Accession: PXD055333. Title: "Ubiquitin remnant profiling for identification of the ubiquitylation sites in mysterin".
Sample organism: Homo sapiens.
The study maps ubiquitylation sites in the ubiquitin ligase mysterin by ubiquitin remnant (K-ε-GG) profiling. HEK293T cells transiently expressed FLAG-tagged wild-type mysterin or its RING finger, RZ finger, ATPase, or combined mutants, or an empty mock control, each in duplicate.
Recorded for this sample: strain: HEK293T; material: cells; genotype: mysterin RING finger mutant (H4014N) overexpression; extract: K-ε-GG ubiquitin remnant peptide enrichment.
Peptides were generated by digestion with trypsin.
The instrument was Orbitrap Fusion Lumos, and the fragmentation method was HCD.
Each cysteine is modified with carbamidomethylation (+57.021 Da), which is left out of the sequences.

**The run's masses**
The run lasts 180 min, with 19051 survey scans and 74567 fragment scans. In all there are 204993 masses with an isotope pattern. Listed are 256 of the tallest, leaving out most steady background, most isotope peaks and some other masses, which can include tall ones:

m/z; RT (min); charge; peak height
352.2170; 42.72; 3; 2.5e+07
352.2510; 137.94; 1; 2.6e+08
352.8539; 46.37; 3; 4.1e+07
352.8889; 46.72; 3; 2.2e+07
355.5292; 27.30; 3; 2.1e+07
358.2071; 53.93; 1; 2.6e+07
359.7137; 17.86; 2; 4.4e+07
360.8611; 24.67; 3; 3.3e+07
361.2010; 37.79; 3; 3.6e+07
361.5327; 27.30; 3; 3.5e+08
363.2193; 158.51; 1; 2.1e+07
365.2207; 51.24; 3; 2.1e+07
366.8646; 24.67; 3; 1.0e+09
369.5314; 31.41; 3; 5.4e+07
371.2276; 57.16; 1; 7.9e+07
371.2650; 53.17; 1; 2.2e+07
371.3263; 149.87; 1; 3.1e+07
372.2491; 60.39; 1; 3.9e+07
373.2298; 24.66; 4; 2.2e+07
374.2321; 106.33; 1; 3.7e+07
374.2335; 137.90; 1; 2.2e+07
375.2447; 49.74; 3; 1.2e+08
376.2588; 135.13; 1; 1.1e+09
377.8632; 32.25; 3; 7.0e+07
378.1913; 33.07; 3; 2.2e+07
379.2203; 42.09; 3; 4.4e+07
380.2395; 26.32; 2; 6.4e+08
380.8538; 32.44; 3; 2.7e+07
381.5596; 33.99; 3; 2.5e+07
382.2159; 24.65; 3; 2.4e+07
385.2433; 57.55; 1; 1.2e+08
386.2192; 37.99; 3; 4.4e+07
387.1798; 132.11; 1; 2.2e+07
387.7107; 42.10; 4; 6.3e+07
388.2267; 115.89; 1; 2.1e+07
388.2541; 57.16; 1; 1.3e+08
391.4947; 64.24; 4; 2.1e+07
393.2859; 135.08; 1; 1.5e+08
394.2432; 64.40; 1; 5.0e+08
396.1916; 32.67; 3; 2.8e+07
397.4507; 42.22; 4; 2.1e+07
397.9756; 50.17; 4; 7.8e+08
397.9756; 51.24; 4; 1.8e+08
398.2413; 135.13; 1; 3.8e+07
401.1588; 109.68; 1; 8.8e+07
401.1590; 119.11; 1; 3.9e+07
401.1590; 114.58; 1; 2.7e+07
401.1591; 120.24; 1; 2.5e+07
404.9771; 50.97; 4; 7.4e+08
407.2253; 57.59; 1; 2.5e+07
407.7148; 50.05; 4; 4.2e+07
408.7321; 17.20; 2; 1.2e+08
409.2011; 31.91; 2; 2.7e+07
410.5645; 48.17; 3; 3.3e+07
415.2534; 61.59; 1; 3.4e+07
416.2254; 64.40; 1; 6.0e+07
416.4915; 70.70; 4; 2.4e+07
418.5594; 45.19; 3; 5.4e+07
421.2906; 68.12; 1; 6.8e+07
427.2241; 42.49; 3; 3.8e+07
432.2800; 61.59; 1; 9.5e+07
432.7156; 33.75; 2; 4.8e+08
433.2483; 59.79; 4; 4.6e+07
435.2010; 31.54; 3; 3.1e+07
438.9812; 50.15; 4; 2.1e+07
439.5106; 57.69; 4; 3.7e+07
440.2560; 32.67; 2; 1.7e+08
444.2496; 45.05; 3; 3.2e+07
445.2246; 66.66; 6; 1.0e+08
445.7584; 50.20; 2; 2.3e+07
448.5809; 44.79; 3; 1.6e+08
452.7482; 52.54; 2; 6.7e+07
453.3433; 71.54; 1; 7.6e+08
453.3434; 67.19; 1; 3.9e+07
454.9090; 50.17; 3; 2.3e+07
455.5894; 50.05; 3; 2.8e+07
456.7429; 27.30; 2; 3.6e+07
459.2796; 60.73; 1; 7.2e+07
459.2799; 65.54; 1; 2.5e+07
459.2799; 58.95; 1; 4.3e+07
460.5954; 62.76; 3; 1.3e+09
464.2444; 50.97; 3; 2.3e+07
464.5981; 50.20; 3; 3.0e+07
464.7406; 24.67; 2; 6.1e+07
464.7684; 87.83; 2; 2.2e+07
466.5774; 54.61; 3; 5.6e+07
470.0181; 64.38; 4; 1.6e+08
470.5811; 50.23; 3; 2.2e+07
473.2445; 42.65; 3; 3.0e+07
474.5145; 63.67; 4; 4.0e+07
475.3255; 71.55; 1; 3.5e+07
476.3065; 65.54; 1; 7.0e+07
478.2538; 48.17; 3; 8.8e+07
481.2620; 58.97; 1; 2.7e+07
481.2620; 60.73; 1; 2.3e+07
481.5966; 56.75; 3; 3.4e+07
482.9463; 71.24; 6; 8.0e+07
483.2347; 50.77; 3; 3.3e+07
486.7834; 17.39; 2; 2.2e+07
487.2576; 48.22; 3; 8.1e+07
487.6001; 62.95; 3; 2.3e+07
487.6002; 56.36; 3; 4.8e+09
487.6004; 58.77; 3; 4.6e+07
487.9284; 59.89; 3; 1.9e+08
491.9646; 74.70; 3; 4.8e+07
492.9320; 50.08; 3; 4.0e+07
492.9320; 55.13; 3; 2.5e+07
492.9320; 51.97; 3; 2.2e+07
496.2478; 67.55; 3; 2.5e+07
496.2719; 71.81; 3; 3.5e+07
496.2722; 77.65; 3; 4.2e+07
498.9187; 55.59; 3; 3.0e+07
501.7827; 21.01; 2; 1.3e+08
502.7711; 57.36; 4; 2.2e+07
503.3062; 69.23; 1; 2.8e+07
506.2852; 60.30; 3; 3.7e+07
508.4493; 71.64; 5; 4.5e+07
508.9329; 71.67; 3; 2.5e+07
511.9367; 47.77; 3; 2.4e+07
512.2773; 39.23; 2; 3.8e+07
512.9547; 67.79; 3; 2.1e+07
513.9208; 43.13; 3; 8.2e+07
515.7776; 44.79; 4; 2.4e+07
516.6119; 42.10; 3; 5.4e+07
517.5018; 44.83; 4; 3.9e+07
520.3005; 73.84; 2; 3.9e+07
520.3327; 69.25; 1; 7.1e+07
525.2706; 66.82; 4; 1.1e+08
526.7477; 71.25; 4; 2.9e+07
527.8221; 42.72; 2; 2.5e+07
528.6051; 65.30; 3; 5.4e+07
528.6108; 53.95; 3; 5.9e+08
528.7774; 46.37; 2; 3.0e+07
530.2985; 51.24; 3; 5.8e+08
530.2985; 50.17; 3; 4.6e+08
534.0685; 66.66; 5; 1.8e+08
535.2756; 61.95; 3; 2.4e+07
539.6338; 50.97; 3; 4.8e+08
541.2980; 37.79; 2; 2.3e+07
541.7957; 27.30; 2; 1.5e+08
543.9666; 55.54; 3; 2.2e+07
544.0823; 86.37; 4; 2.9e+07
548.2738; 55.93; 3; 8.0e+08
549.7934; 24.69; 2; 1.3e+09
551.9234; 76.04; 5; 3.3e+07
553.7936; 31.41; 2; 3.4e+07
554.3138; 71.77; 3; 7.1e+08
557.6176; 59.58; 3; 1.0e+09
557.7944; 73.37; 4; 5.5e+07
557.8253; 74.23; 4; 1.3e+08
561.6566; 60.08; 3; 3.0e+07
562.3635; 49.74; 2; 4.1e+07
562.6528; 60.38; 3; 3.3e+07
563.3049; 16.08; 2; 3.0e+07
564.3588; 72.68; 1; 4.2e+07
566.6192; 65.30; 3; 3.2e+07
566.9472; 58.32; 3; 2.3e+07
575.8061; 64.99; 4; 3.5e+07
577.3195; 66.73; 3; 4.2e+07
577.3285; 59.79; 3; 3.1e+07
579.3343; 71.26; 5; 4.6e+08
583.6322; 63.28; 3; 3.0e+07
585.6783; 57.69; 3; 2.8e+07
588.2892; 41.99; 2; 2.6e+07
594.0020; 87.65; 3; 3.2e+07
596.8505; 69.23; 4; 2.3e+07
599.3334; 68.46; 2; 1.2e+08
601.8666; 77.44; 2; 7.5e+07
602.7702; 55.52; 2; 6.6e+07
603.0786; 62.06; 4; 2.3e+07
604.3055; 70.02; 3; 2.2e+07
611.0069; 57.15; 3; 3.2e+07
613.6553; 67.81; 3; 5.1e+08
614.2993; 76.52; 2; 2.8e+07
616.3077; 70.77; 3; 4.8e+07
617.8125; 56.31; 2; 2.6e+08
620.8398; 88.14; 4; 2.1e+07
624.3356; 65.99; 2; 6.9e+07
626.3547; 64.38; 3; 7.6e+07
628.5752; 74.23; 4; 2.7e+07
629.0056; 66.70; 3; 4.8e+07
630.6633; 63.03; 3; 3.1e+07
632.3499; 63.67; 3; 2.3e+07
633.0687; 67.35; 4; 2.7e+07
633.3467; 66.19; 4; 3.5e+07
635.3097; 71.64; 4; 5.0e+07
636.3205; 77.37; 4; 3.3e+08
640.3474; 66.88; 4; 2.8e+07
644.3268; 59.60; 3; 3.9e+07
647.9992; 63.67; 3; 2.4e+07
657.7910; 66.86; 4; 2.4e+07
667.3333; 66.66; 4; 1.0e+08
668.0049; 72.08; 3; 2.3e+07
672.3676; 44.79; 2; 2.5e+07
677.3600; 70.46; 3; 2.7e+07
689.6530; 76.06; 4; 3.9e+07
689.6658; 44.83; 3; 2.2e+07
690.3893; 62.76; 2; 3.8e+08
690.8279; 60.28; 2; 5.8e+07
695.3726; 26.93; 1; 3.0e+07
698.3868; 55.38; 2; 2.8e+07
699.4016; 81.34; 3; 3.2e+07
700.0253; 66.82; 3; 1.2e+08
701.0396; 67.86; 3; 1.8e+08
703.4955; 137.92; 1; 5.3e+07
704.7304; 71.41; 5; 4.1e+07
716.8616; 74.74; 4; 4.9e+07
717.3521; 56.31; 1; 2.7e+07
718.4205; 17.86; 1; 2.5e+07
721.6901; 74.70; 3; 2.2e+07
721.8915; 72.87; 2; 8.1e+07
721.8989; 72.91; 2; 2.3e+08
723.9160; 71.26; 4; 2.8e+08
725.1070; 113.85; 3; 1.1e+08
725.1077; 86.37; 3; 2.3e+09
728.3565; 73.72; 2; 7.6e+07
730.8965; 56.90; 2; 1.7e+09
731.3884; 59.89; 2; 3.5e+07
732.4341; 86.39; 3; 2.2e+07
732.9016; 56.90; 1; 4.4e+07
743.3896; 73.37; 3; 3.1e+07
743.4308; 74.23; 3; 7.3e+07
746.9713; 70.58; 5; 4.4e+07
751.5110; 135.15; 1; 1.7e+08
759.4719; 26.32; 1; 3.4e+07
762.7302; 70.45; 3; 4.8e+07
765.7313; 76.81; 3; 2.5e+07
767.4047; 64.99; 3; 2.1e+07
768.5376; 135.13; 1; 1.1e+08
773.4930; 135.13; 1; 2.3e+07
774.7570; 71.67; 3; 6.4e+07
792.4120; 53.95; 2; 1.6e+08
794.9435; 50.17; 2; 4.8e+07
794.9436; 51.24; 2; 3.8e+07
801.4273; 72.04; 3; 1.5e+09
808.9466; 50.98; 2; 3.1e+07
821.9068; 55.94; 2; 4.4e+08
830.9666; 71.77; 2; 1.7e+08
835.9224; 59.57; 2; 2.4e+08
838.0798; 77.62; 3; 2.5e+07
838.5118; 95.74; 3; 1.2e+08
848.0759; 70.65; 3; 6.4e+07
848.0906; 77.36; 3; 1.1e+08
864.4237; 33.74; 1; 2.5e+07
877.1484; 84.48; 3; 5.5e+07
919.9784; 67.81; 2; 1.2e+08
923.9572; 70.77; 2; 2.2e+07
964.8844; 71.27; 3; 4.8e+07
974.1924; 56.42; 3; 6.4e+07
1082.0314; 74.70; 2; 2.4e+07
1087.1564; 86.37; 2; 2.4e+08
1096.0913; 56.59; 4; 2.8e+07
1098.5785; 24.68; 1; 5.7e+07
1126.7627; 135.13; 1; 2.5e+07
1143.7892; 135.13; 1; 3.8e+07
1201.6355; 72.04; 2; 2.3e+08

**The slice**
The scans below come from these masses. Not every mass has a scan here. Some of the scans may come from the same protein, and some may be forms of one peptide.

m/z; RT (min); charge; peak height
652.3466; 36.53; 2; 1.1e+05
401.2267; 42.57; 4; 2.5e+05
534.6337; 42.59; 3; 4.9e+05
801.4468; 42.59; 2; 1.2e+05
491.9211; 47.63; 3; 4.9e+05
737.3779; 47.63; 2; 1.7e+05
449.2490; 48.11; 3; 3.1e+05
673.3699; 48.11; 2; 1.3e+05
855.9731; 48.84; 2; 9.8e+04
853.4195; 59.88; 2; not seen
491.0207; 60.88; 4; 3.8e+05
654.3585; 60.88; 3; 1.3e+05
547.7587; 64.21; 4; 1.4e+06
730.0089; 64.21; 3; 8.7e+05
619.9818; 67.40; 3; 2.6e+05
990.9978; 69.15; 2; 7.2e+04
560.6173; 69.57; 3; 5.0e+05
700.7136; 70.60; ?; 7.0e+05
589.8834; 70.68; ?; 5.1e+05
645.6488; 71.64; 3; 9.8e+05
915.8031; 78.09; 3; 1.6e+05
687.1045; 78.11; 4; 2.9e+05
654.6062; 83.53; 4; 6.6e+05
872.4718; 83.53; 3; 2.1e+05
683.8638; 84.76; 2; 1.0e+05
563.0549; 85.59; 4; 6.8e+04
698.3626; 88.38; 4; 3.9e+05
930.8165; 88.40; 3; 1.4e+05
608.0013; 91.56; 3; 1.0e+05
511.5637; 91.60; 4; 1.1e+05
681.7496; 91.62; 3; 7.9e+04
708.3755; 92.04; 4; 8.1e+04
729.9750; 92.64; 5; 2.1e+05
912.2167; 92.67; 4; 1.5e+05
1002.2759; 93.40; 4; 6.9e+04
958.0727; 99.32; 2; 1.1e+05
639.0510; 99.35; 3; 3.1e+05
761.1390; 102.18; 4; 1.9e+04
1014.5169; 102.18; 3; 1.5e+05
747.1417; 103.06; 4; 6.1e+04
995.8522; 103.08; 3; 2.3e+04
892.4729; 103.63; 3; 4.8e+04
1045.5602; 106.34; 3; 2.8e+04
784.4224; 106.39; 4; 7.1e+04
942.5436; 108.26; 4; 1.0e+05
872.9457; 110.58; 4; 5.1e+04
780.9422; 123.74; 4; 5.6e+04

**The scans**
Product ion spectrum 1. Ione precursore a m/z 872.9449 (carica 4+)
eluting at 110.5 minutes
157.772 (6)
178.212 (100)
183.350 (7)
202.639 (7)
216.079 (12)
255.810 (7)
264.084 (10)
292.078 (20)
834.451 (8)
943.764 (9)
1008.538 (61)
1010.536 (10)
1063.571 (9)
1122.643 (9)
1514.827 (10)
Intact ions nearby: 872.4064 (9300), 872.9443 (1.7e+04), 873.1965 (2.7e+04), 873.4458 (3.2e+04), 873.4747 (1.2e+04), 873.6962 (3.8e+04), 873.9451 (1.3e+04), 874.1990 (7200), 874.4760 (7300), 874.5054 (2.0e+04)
Plausible peptides:
* CMLDAALATLNTHGK[+114.0429]ENVNSLLPVFEEFLK (tentative)
Source protein: Stalled ribosome sensor GCN1 (GCN1, Q92616), if the peptide is right
Peaks accounted for:
264.084 → a2
292.078 → b2
1008.538 → y8
1010.536 → y16^2

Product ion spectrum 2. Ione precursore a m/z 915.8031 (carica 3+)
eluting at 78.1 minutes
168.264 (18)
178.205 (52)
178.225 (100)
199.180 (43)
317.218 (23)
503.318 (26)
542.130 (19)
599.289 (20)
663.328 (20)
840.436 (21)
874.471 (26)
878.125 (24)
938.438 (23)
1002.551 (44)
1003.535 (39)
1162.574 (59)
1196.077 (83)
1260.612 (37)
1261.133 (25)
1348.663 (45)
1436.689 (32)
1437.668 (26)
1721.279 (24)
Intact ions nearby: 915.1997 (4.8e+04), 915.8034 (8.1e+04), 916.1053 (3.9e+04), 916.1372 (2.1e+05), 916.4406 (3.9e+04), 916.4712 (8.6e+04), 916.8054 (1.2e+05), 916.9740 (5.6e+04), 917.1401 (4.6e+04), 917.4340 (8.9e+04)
Plausible peptides:
* LLKPECVLDK[+114.0429]SWCQEELSVAVK (tentative)
* LLK[+114.0429]PECVLDKSWCQEELSVAVK (tentative)
Too few site-determining ions to place the modification firmly.
Source protein: Stalled ribosome sensor GCN1 (GCN1, Q92616)
Peaks accounted for, taking the likeliest candidate:
199.180 → a2
317.218 → y3
503.318 → y5
599.289 → internal PECVL
874.471 → y8
1002.551 → y9
1162.574 → y10
1196.077 → y19^2
1348.663 → y11

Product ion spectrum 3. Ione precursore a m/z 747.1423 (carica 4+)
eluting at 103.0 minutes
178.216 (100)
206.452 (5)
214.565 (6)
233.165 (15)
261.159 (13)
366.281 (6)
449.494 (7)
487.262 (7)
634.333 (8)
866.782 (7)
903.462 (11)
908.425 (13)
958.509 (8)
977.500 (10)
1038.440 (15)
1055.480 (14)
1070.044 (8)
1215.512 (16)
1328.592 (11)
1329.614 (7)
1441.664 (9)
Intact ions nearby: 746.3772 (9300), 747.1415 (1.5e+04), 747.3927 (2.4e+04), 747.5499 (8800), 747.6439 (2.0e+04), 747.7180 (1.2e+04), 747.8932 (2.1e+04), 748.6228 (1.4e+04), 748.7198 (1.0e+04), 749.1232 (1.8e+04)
Plausible peptides:
* LFEPYVVHVLPHLLLCFGDGNQYVR (good)
Source protein: Stalled ribosome sensor GCN1 (GCN1, Q92616)
Peaks accounted for:
233.165 → a2
261.159 → b2
487.262 → b4
908.425 → y8
1038.440 → y9-NH3
1055.480 → y9
1215.512 → y10
1328.592 → y11
1441.664 → y12

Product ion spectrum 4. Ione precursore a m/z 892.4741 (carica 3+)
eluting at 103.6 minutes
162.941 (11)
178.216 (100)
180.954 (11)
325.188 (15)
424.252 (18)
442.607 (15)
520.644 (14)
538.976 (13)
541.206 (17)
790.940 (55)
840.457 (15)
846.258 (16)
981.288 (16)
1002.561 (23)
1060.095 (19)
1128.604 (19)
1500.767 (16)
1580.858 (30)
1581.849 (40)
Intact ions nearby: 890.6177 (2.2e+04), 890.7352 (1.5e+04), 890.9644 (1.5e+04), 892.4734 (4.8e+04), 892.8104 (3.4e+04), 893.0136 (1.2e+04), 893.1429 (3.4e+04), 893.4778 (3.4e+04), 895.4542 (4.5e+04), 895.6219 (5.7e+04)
Plausible peptides:
* [-17.0265]-QLSSCLPNIVPK[+114.0429]LTEVLTDSHVK (tentative)
Source protein: Stalled ribosome sensor GCN1 (GCN1, Q92616), if the peptide is right
Peaks accounted for:
325.188 → internal LPN
541.206 → b5-H2O
790.940 → y13^2
840.457 → y14^2
1002.561 → y17^2
1128.604 → y10
1580.858 → y13
1581.849 → y13+i

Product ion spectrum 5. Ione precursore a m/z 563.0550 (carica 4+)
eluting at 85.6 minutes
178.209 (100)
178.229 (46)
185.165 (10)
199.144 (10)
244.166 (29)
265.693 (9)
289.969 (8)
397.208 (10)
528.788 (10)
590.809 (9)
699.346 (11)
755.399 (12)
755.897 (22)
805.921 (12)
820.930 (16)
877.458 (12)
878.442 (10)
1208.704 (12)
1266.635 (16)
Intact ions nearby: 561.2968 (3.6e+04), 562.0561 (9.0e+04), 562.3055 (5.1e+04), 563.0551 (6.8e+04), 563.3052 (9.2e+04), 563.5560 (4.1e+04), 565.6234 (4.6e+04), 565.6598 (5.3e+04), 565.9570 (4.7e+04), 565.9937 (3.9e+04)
Plausible peptides:
* [-17.0265]-QSVVVLMGSLAKHLDK[+114.0429]SDPK (tentative)
* [-17.0265]-QSVVVLMGSLAK[+114.0429]HLDKSDPK (tentative)
Too few site-determining ions to place the modification firmly.
Source protein: Stalled ribosome sensor GCN1 (GCN1, Q92616)
Peaks accounted for, taking the likeliest candidate:
244.166 → y2
397.208 → b4
755.399 → y13^2
820.930 → y14^2
877.458 → y15^2

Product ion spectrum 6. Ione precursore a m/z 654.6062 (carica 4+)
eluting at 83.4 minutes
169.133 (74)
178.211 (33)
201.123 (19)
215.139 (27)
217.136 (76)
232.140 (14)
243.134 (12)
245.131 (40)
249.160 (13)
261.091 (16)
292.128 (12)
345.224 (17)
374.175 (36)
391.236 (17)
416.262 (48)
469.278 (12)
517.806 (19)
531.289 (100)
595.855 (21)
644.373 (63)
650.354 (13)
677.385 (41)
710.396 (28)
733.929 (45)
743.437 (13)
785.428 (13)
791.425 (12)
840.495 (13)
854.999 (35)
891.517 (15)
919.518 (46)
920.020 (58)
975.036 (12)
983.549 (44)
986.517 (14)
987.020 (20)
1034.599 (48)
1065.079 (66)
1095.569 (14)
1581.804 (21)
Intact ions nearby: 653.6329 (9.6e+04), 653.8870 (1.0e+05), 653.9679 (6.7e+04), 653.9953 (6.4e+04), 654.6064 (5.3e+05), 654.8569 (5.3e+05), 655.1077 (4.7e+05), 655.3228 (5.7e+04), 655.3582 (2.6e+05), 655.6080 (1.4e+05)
Plausible peptides:
* LMEIYQEK[+114.0429]LYRPPPVLDALGR (firm)
Source protein: Stalled ribosome sensor GCN1 (GCN1, Q92616)
Peaks accounted for:
215.139 → internal EI-CO
217.136 → a2
232.140 → y2
243.134 → internal EI
245.131 → b2
261.091 → internal ME
292.128 → internal YQ
345.224 → y3
374.175 → b3
391.236 → internal PPPV
416.262 → y4
469.278 → y9^2
517.806 → y10^2
531.289 → y5
595.855 → y11^2
644.373 → y6
650.354 → precursor-NH3^4
677.385 → y12^2
733.929 → y13^2
743.437 → y7
840.495 → y8
854.999 → y14^2
919.518 → y15^2
920.020 → y15^2+i
975.036 → y16-NH3^2
983.549 → y16^2
986.517 → b15^2
987.020 → b15^2+i
1034.599 → y10
1065.079 → y17^2
1581.804 → b11

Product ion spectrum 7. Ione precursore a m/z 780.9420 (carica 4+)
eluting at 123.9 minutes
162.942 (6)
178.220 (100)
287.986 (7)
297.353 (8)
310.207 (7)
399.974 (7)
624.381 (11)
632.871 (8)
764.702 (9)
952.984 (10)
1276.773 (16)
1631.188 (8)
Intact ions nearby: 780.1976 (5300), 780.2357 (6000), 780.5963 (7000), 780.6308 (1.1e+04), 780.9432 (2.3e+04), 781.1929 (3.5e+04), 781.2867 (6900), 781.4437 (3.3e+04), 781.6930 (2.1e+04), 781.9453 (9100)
Plausible peptides:
* NPSGLTQYIPVLVDSFLPLLK[+114.0429]SPLAAPR (tentative)
Source protein: Stalled ribosome sensor GCN1 (GCN1, Q92616), if the peptide is right
Peaks accounted for:
624.381 → y6
1276.773 → y11

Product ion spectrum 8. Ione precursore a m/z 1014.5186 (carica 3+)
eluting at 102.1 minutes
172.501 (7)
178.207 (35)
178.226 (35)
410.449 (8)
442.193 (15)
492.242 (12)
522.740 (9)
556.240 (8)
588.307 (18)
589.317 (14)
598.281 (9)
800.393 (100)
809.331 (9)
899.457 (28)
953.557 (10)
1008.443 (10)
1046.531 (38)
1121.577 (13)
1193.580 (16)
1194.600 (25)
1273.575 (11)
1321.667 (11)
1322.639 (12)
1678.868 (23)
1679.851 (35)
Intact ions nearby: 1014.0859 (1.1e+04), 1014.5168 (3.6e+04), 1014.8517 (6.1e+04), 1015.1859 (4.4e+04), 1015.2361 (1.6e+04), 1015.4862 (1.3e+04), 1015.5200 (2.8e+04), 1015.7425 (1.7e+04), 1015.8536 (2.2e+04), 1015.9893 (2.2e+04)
Plausible peptides:
* LSQYLDSSQVK[+114.0429]PLFQFFVPDALNDR (good)
Source protein: Stalled ribosome sensor GCN1 (GCN1, Q92616)
Peaks accounted for:
492.242 → b4
588.307 → y5
800.393 → y7
899.457 → y8
1046.531 → y9
1121.577 → b18^2
1193.580 → y10
1321.667 → y11
1678.868 → y14

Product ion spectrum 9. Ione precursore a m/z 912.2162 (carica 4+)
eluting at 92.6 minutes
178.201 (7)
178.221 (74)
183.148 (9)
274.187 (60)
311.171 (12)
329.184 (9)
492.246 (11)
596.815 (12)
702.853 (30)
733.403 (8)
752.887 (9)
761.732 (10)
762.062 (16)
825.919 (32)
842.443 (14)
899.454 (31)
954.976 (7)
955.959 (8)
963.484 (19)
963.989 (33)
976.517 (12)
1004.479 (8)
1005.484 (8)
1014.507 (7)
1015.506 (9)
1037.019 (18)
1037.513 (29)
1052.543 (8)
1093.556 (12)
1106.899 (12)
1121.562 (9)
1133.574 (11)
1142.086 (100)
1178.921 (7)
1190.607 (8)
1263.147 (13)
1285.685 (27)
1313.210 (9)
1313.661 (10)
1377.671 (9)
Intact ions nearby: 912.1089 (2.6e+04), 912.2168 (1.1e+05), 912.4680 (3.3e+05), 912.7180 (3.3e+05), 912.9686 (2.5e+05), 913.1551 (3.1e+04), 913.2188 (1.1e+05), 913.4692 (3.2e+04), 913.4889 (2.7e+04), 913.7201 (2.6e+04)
Plausible peptides:
* LSQYLDSSQVK[+114.0429]PLFQFFVPDALNDRHPDVR (good)
Source protein: Stalled ribosome sensor GCN1 (GCN1, Q92616)
Peaks accounted for:
274.187 → y2
311.171 → b3-H2O
329.184 → b3
492.246 → b4
596.815 → y10^2
702.853 → y12^2
761.732 → y19^3
762.062 → y19^3+i
825.919 → y14^2
842.443 → y20^3
899.454 → y15^2
954.976 → y16-NH3^2
963.484 → y16^2
963.989 → y16^2+i
1004.479 → b9-H2O
1005.484 → b9-H2O+i
1014.507 → y25^3
1037.019 → y17^2
1037.513 → y17^2+i
1093.556 → y18^2
1121.562 → b10
1133.574 → y19-NH3^2
1142.086 → y19^2
1263.147 → b21^2

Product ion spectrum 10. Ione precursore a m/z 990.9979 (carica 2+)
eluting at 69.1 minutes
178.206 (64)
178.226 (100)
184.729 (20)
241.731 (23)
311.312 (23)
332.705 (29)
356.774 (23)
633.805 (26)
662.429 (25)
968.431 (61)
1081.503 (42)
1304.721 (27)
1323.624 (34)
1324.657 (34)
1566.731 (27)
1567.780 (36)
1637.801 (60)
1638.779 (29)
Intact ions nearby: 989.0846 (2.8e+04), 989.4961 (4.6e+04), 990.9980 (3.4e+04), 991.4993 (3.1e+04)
Plausible peptides:
* TK[+114.0429]AGSVELLGAMAYCAPK (tentative)
Source protein: Stalled ribosome sensor GCN1 (GCN1, Q92616), if the peptide is right
Peaks accounted for:
968.431 → y9
1081.503 → y10
1323.624 → y12
1637.801 → y16

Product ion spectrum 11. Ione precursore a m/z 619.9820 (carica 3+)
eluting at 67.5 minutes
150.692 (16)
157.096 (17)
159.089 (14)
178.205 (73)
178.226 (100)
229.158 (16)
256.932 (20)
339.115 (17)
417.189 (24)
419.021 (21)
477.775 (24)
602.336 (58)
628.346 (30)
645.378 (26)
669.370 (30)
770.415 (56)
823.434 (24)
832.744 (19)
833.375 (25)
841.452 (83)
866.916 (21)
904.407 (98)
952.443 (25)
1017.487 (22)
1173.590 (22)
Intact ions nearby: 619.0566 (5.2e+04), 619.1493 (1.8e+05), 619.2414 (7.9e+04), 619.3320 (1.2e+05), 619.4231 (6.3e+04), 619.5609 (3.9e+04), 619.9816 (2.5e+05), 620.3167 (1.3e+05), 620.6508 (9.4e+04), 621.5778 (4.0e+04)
Plausible peptides:
* K[+114.0429]CMLDAALATLNTHGK (good)
Source protein: Stalled ribosome sensor GCN1 (GCN1, Q92616)
Peaks accounted for:
417.189 → b6^2
477.775 → y9^2
669.370 → y6
770.415 → y7
823.434 → y8-H2O
833.375 → b6
841.452 → y8
904.407 → b7
1017.487 → b8

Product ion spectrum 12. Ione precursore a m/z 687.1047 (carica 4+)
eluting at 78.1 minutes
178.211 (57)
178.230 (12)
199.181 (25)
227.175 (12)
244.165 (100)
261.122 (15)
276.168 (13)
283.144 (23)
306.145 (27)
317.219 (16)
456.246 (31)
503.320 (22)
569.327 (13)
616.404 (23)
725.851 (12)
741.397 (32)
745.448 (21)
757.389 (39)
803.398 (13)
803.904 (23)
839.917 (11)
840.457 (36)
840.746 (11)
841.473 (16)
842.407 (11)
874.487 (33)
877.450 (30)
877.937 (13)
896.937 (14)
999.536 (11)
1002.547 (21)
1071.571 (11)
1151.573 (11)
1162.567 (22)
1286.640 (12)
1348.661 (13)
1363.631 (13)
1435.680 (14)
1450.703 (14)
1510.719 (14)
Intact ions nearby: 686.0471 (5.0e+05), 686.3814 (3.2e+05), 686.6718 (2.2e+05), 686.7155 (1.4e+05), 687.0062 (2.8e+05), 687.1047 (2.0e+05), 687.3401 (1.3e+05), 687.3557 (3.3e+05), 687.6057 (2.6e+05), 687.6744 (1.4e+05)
Plausible peptides:
* LLKPECVLDK[+114.0429]SWCQEELSVAVK (firm)
Source protein: Stalled ribosome sensor GCN1 (GCN1, Q92616)
Peaks accounted for:
199.181 → a2
227.175 → b2
317.219 → y3
503.320 → y5
616.404 → y6
741.397 → b6
745.448 → y7
840.457 → b7
874.487 → y8
896.937 → y14^2
1002.547 → y9
1162.567 → y10
1348.661 → y11
1435.680 → y12

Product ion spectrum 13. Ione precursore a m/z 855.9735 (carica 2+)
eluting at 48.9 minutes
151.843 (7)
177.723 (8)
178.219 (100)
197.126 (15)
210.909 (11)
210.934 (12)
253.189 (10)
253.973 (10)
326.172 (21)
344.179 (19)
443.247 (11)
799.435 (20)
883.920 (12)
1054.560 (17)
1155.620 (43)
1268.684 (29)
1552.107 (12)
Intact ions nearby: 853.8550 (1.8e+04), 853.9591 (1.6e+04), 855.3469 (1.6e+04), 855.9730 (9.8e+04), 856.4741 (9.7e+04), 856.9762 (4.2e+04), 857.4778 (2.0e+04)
Plausible peptides:
* LTEVLTDSHVK[+114.0429]VQK (fair)
* LTEVLTDSHVKVQK[+114.0429] (speculative)
Too few site-determining ions to place the modification firmly.
Source protein: Stalled ribosome sensor GCN1 (GCN1, Q92616)
Peaks accounted for, taking the likeliest candidate:
197.126 → b2-H2O
326.172 → b3-H2O
344.179 → b3
443.247 → b4
799.435 → y13^2
1054.560 → y8
1155.620 → y9
1268.684 → y10

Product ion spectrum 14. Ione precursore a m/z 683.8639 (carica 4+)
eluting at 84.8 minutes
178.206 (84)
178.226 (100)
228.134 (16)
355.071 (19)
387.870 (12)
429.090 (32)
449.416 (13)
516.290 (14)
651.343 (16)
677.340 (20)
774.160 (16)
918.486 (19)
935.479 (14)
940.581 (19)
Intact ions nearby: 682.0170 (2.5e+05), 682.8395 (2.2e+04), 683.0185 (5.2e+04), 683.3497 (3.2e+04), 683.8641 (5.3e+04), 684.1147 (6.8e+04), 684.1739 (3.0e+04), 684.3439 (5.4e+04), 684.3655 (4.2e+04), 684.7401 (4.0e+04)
Plausible peptides:
* GLGILSLK[+114.0429]QQEMM[+15.9949]AALTDAIQDKK (speculative)
* GLGILSLK[+114.0429]QQEM[+15.9949]MAALTDAIQDKK (speculative)
Too few site-determining ions to place the modification firmly.
Source protein: Stalled ribosome sensor GCN1 (GCN1, Q92616), if the peptide is right
Peaks accounted for, taking the likeliest candidate:
228.134 → b3
516.290 → y9^2
918.486 → y8

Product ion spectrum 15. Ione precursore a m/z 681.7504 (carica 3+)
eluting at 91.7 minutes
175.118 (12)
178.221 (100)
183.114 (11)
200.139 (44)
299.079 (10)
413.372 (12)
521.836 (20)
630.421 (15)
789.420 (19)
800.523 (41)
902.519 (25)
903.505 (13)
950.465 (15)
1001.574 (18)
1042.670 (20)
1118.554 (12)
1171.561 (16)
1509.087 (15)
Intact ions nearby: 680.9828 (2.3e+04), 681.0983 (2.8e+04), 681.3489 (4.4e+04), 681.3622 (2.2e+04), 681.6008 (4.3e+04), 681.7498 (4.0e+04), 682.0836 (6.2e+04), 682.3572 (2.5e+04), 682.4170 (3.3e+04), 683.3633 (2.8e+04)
Plausible peptides:
* KGAAYGLAGLVK[+114.0429]GLGILSLK (good)
Source protein: Stalled ribosome sensor GCN1 (GCN1, Q92616)
Peaks accounted for:
521.836 → y9^2
630.421 → y6
789.420 → b9
800.523 → y8
902.519 → b10
1001.574 → b11
1042.670 → y9

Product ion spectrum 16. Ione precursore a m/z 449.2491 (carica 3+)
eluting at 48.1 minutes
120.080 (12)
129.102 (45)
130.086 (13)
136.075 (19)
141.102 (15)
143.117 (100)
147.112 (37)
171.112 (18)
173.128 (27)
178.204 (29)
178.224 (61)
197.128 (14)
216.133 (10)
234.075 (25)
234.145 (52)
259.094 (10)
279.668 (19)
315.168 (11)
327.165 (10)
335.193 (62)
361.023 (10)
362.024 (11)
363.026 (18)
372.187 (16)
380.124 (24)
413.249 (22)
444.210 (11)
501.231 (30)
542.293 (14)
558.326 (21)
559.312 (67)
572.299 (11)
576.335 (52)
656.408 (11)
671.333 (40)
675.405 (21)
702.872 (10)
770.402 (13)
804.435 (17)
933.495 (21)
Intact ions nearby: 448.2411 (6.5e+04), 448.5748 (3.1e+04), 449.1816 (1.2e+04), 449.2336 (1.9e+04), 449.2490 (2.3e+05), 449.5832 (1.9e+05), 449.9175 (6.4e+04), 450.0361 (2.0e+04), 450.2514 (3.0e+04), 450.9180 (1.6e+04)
Plausible peptides:
* GIK[+114.0429]EEVQLTSK (firm)
Source protein: Stalled ribosome sensor GCN1 (GCN1, Q92616)
Peaks accounted for:
129.102 → y1-H2O
130.086 → y1-NH3
143.117 → a2
147.112 → y1
171.112 → b2
216.133 → y2-H2O
234.145 → y2
259.094 → internal EE
279.668 → y5-H2O^2
327.165 → b5-H2O^2
335.193 → y3
372.187 → internal K[+114.0429]E
413.249 → b3
501.231 → internal K[+114.0429]EE
542.293 → b4
558.326 → y5-H2O
559.312 → y5-NH3
576.335 → y5
671.333 → b5
675.405 → y6
770.402 → b6
804.435 → y7
933.495 → y8

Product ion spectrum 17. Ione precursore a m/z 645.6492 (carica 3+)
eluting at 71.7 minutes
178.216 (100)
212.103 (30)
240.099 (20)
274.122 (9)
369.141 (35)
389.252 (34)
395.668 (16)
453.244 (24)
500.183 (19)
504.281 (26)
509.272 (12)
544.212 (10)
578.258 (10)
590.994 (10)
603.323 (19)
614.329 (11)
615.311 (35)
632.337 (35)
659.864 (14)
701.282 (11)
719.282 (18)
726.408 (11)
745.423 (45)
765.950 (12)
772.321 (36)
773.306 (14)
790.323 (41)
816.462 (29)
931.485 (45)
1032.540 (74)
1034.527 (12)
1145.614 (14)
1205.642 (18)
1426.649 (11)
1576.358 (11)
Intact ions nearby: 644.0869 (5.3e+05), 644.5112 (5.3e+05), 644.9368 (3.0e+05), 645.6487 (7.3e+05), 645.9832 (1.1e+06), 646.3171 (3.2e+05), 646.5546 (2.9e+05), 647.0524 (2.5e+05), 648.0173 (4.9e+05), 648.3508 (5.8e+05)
Plausible peptides:
* QQEMMAALTDAIQDK[+114.0429]K (firm)
Source protein: Stalled ribosome sensor GCN1 (GCN1, Q92616)
Peaks accounted for:
240.099 → b2-NH3
274.122 → internal MAA
369.141 → b3-NH3
389.252 → y2
500.183 → b4-NH3
504.281 → y3
614.329 → y4-H2O
615.311 → y4-NH3
632.337 → y4
701.282 → b6-H2O
719.282 → b6
745.423 → y5
772.321 → b7-H2O
773.306 → b7-NH3
790.323 → b7
816.462 → y6
931.485 → y7
1032.540 → y8
1145.614 → y9

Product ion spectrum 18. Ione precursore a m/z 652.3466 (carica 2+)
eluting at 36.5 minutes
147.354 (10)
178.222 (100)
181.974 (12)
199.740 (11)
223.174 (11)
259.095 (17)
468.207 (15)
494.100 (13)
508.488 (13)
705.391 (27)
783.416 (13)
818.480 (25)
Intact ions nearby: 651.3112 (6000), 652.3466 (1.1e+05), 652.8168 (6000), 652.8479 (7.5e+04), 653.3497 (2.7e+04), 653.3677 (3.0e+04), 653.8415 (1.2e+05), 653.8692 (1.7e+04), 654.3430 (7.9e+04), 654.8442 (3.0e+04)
Plausible peptides:
* EEVQLTSK[+114.0429]QK (fair)
* EEVQLTSKQK[+114.0429] (speculative)
Too few site-determining ions to place the modification firmly.
Source protein: Stalled ribosome sensor GCN1 (GCN1, Q92616)
Peaks accounted for, taking the likeliest candidate:
259.095 → b2
468.207 → b4-H2O
705.391 → y5
818.480 → y6

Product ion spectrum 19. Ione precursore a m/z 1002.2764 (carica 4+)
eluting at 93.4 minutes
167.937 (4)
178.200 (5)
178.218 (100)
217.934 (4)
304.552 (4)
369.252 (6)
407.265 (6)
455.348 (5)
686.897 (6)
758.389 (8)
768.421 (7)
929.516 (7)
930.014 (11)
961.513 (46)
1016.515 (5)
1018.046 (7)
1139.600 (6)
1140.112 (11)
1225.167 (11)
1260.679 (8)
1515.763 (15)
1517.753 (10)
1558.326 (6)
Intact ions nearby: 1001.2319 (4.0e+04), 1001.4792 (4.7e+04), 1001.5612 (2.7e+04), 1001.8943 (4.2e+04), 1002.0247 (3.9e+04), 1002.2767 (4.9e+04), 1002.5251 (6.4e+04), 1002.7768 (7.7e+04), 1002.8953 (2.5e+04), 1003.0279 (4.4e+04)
Plausible peptides:
* LIAALSTPSQQVQESVASCLPPLVPAIK[+114.0429]EDAGGM[+15.9949]IQR as its M+1 isotope (tentative)
Source protein: Stalled ribosome sensor GCN1 (GCN1, Q92616), if the peptide is right
Peaks accounted for:
369.252 → b4
407.265 → internal PPLV
758.389 → y13^2
929.516 → y17-CH4SO^2
930.014 → y17-CH4SO^2+i
961.513 → y17^2
1018.046 → y18^2
1515.763 → y13

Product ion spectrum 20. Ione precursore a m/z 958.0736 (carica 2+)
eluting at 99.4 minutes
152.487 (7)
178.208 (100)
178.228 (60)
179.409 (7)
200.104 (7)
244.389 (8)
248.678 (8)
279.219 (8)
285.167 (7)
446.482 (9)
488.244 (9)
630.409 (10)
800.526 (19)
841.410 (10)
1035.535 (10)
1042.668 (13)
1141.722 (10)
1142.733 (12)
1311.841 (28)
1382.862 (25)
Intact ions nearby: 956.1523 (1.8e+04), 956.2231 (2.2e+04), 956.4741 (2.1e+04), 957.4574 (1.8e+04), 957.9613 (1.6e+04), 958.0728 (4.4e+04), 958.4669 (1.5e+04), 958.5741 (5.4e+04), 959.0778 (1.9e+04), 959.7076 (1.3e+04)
Against scan 15, the neutral mass is about 128.10 Da lighter. Shared peaks include that scan's y6, y8 and y9.
Plausible peptides:
* GAAYGLAGLVK[+114.0429]GLGILSLK (good)
Source protein: Stalled ribosome sensor GCN1 (GCN1, Q92616)
Peaks accounted for:
200.104 → b3
630.409 → y6
800.526 → y8
1042.668 → y9
1141.722 → y10
1142.733 → y10+i
1311.841 → y12
1382.862 → y13

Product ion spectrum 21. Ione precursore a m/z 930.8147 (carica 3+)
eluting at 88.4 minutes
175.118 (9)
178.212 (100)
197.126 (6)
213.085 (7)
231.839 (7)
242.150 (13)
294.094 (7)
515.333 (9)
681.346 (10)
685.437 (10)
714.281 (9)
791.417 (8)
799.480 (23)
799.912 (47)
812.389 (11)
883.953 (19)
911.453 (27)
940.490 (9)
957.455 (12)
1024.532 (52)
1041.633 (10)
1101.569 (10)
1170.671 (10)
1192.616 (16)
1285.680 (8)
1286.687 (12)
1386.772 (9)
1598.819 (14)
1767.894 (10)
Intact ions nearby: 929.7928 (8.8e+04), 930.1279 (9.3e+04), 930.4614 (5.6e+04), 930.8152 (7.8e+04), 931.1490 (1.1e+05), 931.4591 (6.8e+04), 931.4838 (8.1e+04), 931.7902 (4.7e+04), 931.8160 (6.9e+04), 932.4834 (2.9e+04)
Plausible peptides:
* GLMELHMVLPAPDTDEK[+114.0429]NGLNLLR (firm)
Source protein: Stalled ribosome sensor GCN1 (GCN1, Q92616)
Peaks accounted for:
175.118 → y1
213.085 → internal PD
515.333 → y4
681.346 → b6
685.437 → y6
799.480 → y7
799.912 → y13^2
812.389 → b7
883.953 → y15^2
911.453 → b8
940.490 → y16^2
1024.532 → b9
1041.633 → y8
1170.671 → y9
1192.616 → b11
1285.680 → y10
1286.687 → y10+i
1598.819 → y13

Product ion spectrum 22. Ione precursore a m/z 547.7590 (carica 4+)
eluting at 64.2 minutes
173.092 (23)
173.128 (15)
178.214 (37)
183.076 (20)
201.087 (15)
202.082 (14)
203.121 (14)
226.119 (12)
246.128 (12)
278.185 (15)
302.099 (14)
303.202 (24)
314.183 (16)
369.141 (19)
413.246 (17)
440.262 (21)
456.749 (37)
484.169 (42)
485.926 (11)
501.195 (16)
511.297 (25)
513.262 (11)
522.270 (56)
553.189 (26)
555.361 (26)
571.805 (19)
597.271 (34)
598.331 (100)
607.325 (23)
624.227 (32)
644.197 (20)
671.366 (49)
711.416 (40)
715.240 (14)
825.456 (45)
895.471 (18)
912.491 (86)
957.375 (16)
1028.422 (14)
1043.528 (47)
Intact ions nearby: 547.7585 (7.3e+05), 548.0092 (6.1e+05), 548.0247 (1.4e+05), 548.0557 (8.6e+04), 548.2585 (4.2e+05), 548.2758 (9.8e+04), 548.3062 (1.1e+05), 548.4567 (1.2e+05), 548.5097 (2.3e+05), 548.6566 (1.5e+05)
Plausible peptides:
* EAADDCAK[+114.0429]AVMSNLSAHGVK (firm)
Source protein: Stalled ribosome sensor GCN1 (GCN1, Q92616)
Peaks accounted for:
173.092 → a2
183.076 → b2-H2O
201.087 → b2
202.082 → internal SN
302.099 → internal ADD
303.202 → y3
314.183 → internal AK[+114.0429]
369.141 → b4-H2O
440.262 → y4
456.749 → y9^2
484.169 → b5-H2O
485.926 → y13^3
511.297 → y5
513.262 → y10-H2O^2
522.270 → y10^2
571.805 → y11^2
598.331 → y6
607.325 → y12^2
644.197 → b6-H2O
711.416 → y7
715.240 → b7-H2O
825.456 → y8
895.471 → y9-NH3
912.491 → y9
957.375 → b8-H2O
1043.528 → y10

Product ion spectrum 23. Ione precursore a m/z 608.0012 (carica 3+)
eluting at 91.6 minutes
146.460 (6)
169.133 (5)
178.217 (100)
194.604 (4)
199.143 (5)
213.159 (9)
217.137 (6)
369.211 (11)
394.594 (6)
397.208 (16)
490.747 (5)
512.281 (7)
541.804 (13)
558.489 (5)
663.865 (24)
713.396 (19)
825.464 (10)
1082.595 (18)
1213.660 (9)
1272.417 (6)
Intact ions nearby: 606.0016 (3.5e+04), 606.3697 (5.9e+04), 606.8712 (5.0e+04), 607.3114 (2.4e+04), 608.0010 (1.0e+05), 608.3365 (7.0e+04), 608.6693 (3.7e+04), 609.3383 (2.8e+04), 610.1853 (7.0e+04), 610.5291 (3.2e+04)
Plausible peptides:
* [-17.0265]-QSVVVLMGSLAK[+114.0429]HLDK (good)
Source protein: Stalled ribosome sensor GCN1 (GCN1, Q92616)
Peaks accounted for:
199.143 → internal VV
213.159 → internal VL
369.211 → a4
397.208 → b4
512.281 → y4
541.804 → y9^2
663.865 → y11^2
713.396 → y12^2
825.464 → y6
1082.595 → y9
1213.660 → y10

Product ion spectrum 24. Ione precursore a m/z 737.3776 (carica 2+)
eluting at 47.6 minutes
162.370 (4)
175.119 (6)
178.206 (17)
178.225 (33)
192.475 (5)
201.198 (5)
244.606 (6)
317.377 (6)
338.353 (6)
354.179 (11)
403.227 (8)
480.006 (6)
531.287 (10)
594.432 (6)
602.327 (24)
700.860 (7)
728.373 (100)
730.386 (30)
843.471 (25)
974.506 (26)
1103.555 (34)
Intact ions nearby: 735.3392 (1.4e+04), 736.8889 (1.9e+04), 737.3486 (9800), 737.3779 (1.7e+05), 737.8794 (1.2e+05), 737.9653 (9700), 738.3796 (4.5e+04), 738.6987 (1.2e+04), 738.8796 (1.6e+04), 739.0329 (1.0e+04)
Plausible peptides:
* QK[+114.0429]EMLQAQLDR (firm)
Source protein: Stalled ribosome sensor GCN1 (GCN1, Q92616)
Peaks accounted for:
175.119 → y1
354.179 → b2-NH3
403.227 → y3
531.287 → y4
602.327 → y5
728.373 → precursor-H2O^2
730.386 → y6
843.471 → y7
974.506 → y8
1103.555 → y9

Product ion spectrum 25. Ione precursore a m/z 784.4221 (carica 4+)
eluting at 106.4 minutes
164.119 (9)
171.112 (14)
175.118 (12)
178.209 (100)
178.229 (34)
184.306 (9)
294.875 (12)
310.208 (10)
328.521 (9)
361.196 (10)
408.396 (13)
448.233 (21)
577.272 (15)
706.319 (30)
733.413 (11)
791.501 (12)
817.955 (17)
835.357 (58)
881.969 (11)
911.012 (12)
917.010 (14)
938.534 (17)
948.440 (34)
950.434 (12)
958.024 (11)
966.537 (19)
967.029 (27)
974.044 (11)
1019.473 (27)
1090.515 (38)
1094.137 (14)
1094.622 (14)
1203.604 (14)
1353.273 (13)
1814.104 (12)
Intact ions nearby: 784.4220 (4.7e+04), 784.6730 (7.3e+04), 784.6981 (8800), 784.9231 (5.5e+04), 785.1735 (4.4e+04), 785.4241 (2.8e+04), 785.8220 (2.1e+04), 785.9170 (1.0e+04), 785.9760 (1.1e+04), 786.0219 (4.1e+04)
Plausible peptides:
* AVMSNLSAHGVK[+114.0429]LVLPSLLAALEEESWR (good)
Source protein: Stalled ribosome sensor GCN1 (GCN1, Q92616)
Peaks accounted for:
171.112 → b2
175.118 → y1
361.196 → y2
448.233 → y3
577.272 → y4
706.319 → y5
817.955 → b15^2
835.357 → y6
948.440 → y7
950.434 → b10-H2O
958.024 → b18-NH3^2
966.537 → b18^2
1019.473 → y8
1090.515 → y9
1094.137 → b21^2
1203.604 → y10

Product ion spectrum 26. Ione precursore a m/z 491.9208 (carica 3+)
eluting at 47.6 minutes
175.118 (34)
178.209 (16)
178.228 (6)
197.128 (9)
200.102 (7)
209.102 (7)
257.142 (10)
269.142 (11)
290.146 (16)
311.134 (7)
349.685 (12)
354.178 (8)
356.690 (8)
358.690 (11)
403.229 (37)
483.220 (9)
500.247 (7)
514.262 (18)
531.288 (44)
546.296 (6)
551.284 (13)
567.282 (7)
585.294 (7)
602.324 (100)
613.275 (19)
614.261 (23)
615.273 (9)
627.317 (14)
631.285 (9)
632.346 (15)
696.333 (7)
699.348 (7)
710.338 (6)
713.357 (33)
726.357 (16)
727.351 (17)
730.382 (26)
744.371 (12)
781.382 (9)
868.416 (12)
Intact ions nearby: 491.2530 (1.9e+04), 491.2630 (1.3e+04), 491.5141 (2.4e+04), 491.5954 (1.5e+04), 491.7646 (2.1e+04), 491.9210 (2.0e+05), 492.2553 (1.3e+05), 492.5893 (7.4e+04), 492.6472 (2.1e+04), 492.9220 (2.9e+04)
The same neutral mass as scan 24, at another charge and at about the same time. Shared peaks include scan 24's y1, y3, y4, y5 and y6.
Plausible peptides:
* QK[+114.0429]EMLQAQLDR (firm)
Source protein: Stalled ribosome sensor GCN1 (GCN1, Q92616)
Peaks accounted for:
175.118 → y1
200.102 → internal QA
257.142 → y4-H2O^2
290.146 → y2
354.178 → b2-NH3
356.690 → y6-H2O^2
403.229 → y3
483.220 → b3-NH3
500.247 → b3
514.262 → y4-NH3
531.288 → y4
585.294 → y5-NH3
602.324 → y5
613.275 → b4-H2O
614.261 → b4-NH3
631.285 → b4
713.357 → y6-NH3
726.357 → b5-H2O
730.382 → y6
744.371 → b5

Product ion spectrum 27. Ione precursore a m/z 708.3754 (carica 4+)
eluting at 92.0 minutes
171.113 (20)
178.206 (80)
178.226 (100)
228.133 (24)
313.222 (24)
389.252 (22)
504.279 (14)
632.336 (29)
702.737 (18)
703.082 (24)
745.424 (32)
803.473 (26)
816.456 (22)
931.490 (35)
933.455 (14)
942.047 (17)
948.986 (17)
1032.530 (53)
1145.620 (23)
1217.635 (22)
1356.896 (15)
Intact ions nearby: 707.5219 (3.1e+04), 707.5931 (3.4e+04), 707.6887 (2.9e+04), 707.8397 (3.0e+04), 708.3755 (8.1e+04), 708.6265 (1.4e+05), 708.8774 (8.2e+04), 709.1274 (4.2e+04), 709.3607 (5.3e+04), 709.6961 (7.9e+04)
Plausible peptides:
* GLGILSLK[+114.0429]QQEMMAALTDAIQDK[+114.0429]K (speculative)
Source protein: Stalled ribosome sensor GCN1 (GCN1, Q92616), if the peptide is right
Peaks accounted for:
171.113 → b2
228.133 → b3
389.252 → y2
504.279 → y3
632.336 → y4
745.424 → y5
816.456 → y6
931.490 → y7
1032.530 → y8
1145.620 → y9

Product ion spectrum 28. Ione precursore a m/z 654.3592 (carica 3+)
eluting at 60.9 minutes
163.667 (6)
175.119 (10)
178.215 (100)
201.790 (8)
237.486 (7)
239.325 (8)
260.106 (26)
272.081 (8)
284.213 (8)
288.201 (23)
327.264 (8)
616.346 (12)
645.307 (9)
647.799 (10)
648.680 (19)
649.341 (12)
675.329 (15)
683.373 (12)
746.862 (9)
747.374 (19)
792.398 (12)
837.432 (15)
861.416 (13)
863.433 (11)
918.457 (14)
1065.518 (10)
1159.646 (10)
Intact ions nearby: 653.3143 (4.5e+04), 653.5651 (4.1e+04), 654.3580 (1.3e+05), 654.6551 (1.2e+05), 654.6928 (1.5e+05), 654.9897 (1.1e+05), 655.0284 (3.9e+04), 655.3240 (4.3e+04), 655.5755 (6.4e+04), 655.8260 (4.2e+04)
Plausible peptides:
* RLWVVK[+114.0429]FDKEEEIR (good)
Source protein: Stalled ribosome sensor GCN1 (GCN1, Q92616)
Peaks accounted for:
175.119 → y1
288.201 → y2
648.680 → precursor-NH3^3
675.329 → y5
837.432 → b12^2
918.457 → y7
1065.518 → y8

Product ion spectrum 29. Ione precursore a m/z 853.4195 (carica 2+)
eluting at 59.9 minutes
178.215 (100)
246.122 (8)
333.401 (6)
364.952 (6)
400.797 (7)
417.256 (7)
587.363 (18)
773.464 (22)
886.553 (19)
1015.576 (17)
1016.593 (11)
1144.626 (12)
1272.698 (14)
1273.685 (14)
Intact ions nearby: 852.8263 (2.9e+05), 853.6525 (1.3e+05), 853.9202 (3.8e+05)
Plausible peptides:
* SWCQEELSVAVK[+114.0429]R (firm)
Source protein: Stalled ribosome sensor GCN1 (GCN1, Q92616)
Peaks accounted for:
246.122 → a2
417.256 → y2
587.363 → y4
773.464 → y6
886.553 → y7
1015.576 → y8
1144.626 → y9
1272.698 → y10

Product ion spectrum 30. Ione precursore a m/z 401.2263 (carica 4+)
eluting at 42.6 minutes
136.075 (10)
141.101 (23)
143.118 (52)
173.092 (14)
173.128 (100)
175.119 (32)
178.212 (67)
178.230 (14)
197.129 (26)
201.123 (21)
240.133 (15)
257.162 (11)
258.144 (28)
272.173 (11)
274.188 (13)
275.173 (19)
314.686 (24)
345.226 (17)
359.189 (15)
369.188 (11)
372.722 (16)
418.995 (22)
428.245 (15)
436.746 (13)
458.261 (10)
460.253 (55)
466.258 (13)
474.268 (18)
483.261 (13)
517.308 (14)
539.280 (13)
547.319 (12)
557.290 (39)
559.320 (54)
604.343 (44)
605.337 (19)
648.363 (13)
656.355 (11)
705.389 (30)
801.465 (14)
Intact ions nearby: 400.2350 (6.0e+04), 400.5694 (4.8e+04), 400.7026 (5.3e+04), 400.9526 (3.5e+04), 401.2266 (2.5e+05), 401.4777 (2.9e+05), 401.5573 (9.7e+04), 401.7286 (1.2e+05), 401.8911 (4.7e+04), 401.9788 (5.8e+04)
Plausible peptides:
* GIKEEVQLTSK[+114.0429]QK (firm)
Source protein: Stalled ribosome sensor GCN1 (GCN1, Q92616)
Peaks accounted for:
141.101 → b3-H2O^2
143.118 → a2
257.162 → y2-H2O
258.144 → y2-NH3
275.173 → y2
428.245 → b4
517.308 → y3
539.280 → b5-H2O
557.290 → b5
604.343 → y4
656.355 → b6
705.389 → y5

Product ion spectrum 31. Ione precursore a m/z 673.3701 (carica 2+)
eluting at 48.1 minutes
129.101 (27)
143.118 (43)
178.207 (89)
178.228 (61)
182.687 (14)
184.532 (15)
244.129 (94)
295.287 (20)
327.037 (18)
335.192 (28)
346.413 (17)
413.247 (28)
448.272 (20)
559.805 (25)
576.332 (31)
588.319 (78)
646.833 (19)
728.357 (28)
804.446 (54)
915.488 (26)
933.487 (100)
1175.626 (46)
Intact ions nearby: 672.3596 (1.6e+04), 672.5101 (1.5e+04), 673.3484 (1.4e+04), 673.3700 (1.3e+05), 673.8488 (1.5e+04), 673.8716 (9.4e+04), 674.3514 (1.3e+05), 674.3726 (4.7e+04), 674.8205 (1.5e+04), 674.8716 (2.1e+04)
Same neutral mass as scan 16, in a different charge state and at about the same time. The peaks in common include scan 16's b3, y3, y5, y7 and y8.
Plausible peptides:
* GIK[+114.0429]EEVQLTSK (firm)
Source protein: Stalled ribosome sensor GCN1 (GCN1, Q92616)
Peaks accounted for:
129.101 → y1-H2O
143.118 → a2
335.192 → y3
413.247 → b3
448.272 → y4
576.332 → y5
588.319 → y9^2
804.446 → y7
915.488 → y8-H2O
933.487 → y8
1175.626 → y9

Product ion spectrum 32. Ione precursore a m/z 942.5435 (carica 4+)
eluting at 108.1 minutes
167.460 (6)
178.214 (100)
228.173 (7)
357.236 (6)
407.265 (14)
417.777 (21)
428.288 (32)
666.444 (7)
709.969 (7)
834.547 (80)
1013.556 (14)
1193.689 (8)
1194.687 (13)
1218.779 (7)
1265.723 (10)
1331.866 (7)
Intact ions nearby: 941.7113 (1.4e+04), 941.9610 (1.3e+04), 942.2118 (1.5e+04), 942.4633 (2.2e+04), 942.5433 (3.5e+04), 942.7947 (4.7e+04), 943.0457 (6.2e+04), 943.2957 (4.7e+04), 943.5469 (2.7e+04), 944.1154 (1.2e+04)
Plausible peptides:
* VKPIVAK[+114.0429]LIAALSTPSQQVQESVASCLPPLVPAIK (tentative)
* VK[+114.0429]PIVAKLIAALSTPSQQVQESVASCLPPLVPAIK (speculative)
Too few site-determining ions to place the modification firmly.
Source protein: Stalled ribosome sensor GCN1 (GCN1, Q92616), if the peptide is right
Peaks accounted for, taking the likeliest candidate:
228.173 → b2
407.265 → internal PPLV
417.777 → y8^2
428.288 → y4
666.444 → b12^2
709.969 → b13^2
834.547 → y8
1193.689 → b22-NH3^2
1194.687 → y11
1218.779 → b11
1265.723 → y12
1331.866 → b12

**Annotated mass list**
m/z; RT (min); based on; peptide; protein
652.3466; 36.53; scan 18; EEVQLTSK[+114.0429]QK (site uncertain); GCN1
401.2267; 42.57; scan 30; GIKEEVQLTSK[+114.0429]QK; GCN1
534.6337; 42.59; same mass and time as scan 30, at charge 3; GIKEEVQLTSK[+114.0429]QK; GCN1
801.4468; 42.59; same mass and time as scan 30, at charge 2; GIKEEVQLTSK[+114.0429]QK; GCN1
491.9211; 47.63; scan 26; QK[+114.0429]EMLQAQLDR; GCN1
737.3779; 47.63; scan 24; QK[+114.0429]EMLQAQLDR; GCN1
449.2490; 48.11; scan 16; GIK[+114.0429]EEVQLTSK; GCN1
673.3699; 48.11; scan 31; GIK[+114.0429]EEVQLTSK; GCN1
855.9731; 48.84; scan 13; LTEVLTDSHVK[+114.0429]VQK (site uncertain); GCN1
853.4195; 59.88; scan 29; SWCQEELSVAVK[+114.0429]R; GCN1
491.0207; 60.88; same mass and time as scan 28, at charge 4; RLWVVK[+114.0429]FDKEEEIR; GCN1
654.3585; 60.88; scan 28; RLWVVK[+114.0429]FDKEEEIR; GCN1
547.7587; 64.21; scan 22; EAADDCAK[+114.0429]AVMSNLSAHGVK; GCN1
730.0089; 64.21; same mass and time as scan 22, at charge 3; EAADDCAK[+114.0429]AVMSNLSAHGVK; GCN1
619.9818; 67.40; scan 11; K[+114.0429]CMLDAALATLNTHGK; GCN1
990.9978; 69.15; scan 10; TK[+114.0429]AGSVELLGAMAYCAPK (uncertain); GCN1, if the peptide is right
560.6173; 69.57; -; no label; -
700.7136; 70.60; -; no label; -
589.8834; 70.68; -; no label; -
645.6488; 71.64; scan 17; QQEMMAALTDAIQDK[+114.0429]K; GCN1
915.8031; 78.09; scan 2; LLKPECVLDK[+114.0429]SWCQEELSVAVK (site uncertain); GCN1
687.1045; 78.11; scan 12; LLKPECVLDK[+114.0429]SWCQEELSVAVK; GCN1
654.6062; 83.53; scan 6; LMEIYQEK[+114.0429]LYRPPPVLDALGR; GCN1
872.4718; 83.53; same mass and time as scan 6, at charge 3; LMEIYQEK[+114.0429]LYRPPPVLDALGR; GCN1
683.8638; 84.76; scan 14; GLGILSLK[+114.0429]QQEMM[+15.9949]AALTDAIQDKK (only a guess); GCN1, if the peptide is right
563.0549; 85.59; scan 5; [-17.0265]-QSVVVLMGSLAKHLDK[+114.0429]SDPK (site uncertain); GCN1
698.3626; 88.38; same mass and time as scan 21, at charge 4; GLMELHMVLPAPDTDEK[+114.0429]NGLNLLR; GCN1
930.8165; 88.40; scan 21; GLMELHMVLPAPDTDEK[+114.0429]NGLNLLR; GCN1
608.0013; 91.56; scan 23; [-17.0265]-QSVVVLMGSLAK[+114.0429]HLDK; GCN1
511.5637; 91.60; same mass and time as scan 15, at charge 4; KGAAYGLAGLVK[+114.0429]GLGILSLK; GCN1
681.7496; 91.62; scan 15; KGAAYGLAGLVK[+114.0429]GLGILSLK; GCN1
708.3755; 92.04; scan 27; GLGILSLK[+114.0429]QQEMMAALTDAIQDK[+114.0429]K (only a guess); GCN1, if the peptide is right
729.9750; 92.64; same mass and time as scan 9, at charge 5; LSQYLDSSQVK[+114.0429]PLFQFFVPDALNDRHPDVR; GCN1
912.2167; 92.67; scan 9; LSQYLDSSQVK[+114.0429]PLFQFFVPDALNDRHPDVR; GCN1
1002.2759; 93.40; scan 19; LIAALSTPSQQVQESVASCLPPLVPAIK[+114.0429]EDAGGM[+15.9949]IQR as its M+1 isotope (uncertain); GCN1, if the peptide is right
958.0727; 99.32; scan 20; GAAYGLAGLVK[+114.0429]GLGILSLK; GCN1
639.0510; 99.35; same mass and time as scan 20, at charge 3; GAAYGLAGLVK[+114.0429]GLGILSLK; GCN1
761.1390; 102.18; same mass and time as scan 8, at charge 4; LSQYLDSSQVK[+114.0429]PLFQFFVPDALNDR; GCN1
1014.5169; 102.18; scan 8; LSQYLDSSQVK[+114.0429]PLFQFFVPDALNDR; GCN1
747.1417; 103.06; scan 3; LFEPYVVHVLPHLLLCFGDGNQYVR; GCN1
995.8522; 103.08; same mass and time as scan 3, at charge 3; LFEPYVVHVLPHLLLCFGDGNQYVR; GCN1
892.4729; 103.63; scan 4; [-17.0265]-QLSSCLPNIVPK[+114.0429]LTEVLTDSHVK (uncertain); GCN1, if the peptide is right
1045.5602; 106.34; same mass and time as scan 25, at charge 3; AVMSNLSAHGVK[+114.0429]LVLPSLLAALEEESWR; GCN1
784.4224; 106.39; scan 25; AVMSNLSAHGVK[+114.0429]LVLPSLLAALEEESWR; GCN1
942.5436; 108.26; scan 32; VKPIVAK[+114.0429]LIAALSTPSQQVQESVASCLPPLVPAIK (only a guess); GCN1, if the peptide is right
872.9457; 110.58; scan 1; CMLDAALATLNTHGK[+114.0429]ENVNSLLPVFEEFLK (uncertain); GCN1, if the peptide is right
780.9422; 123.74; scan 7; NPSGLTQYIPVLVDSFLPLLK[+114.0429]SPLAAPR (uncertain); GCN1, if the peptide is right

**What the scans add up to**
- Scans 2, 3, 5, 6, 8, 9, 11, 12, 13, 15, 16, 17, 18, 20, 21, 22, 23, 24, 25, 26, 28, 29, 30 and 31: 21 peptides of Stalled ribosome sensor GCN1 (GCN1, Q92616). These scans cover residues 819-840, 927-949, 1105-1142, 1201-1221, 1244-1289, 1317-1336, 1395-1430, 1452-1512 and 1543-1556 of its 2671 residues. Scans 1, 4, 7, 10, 14, 19, 27 and 32 may belong here too.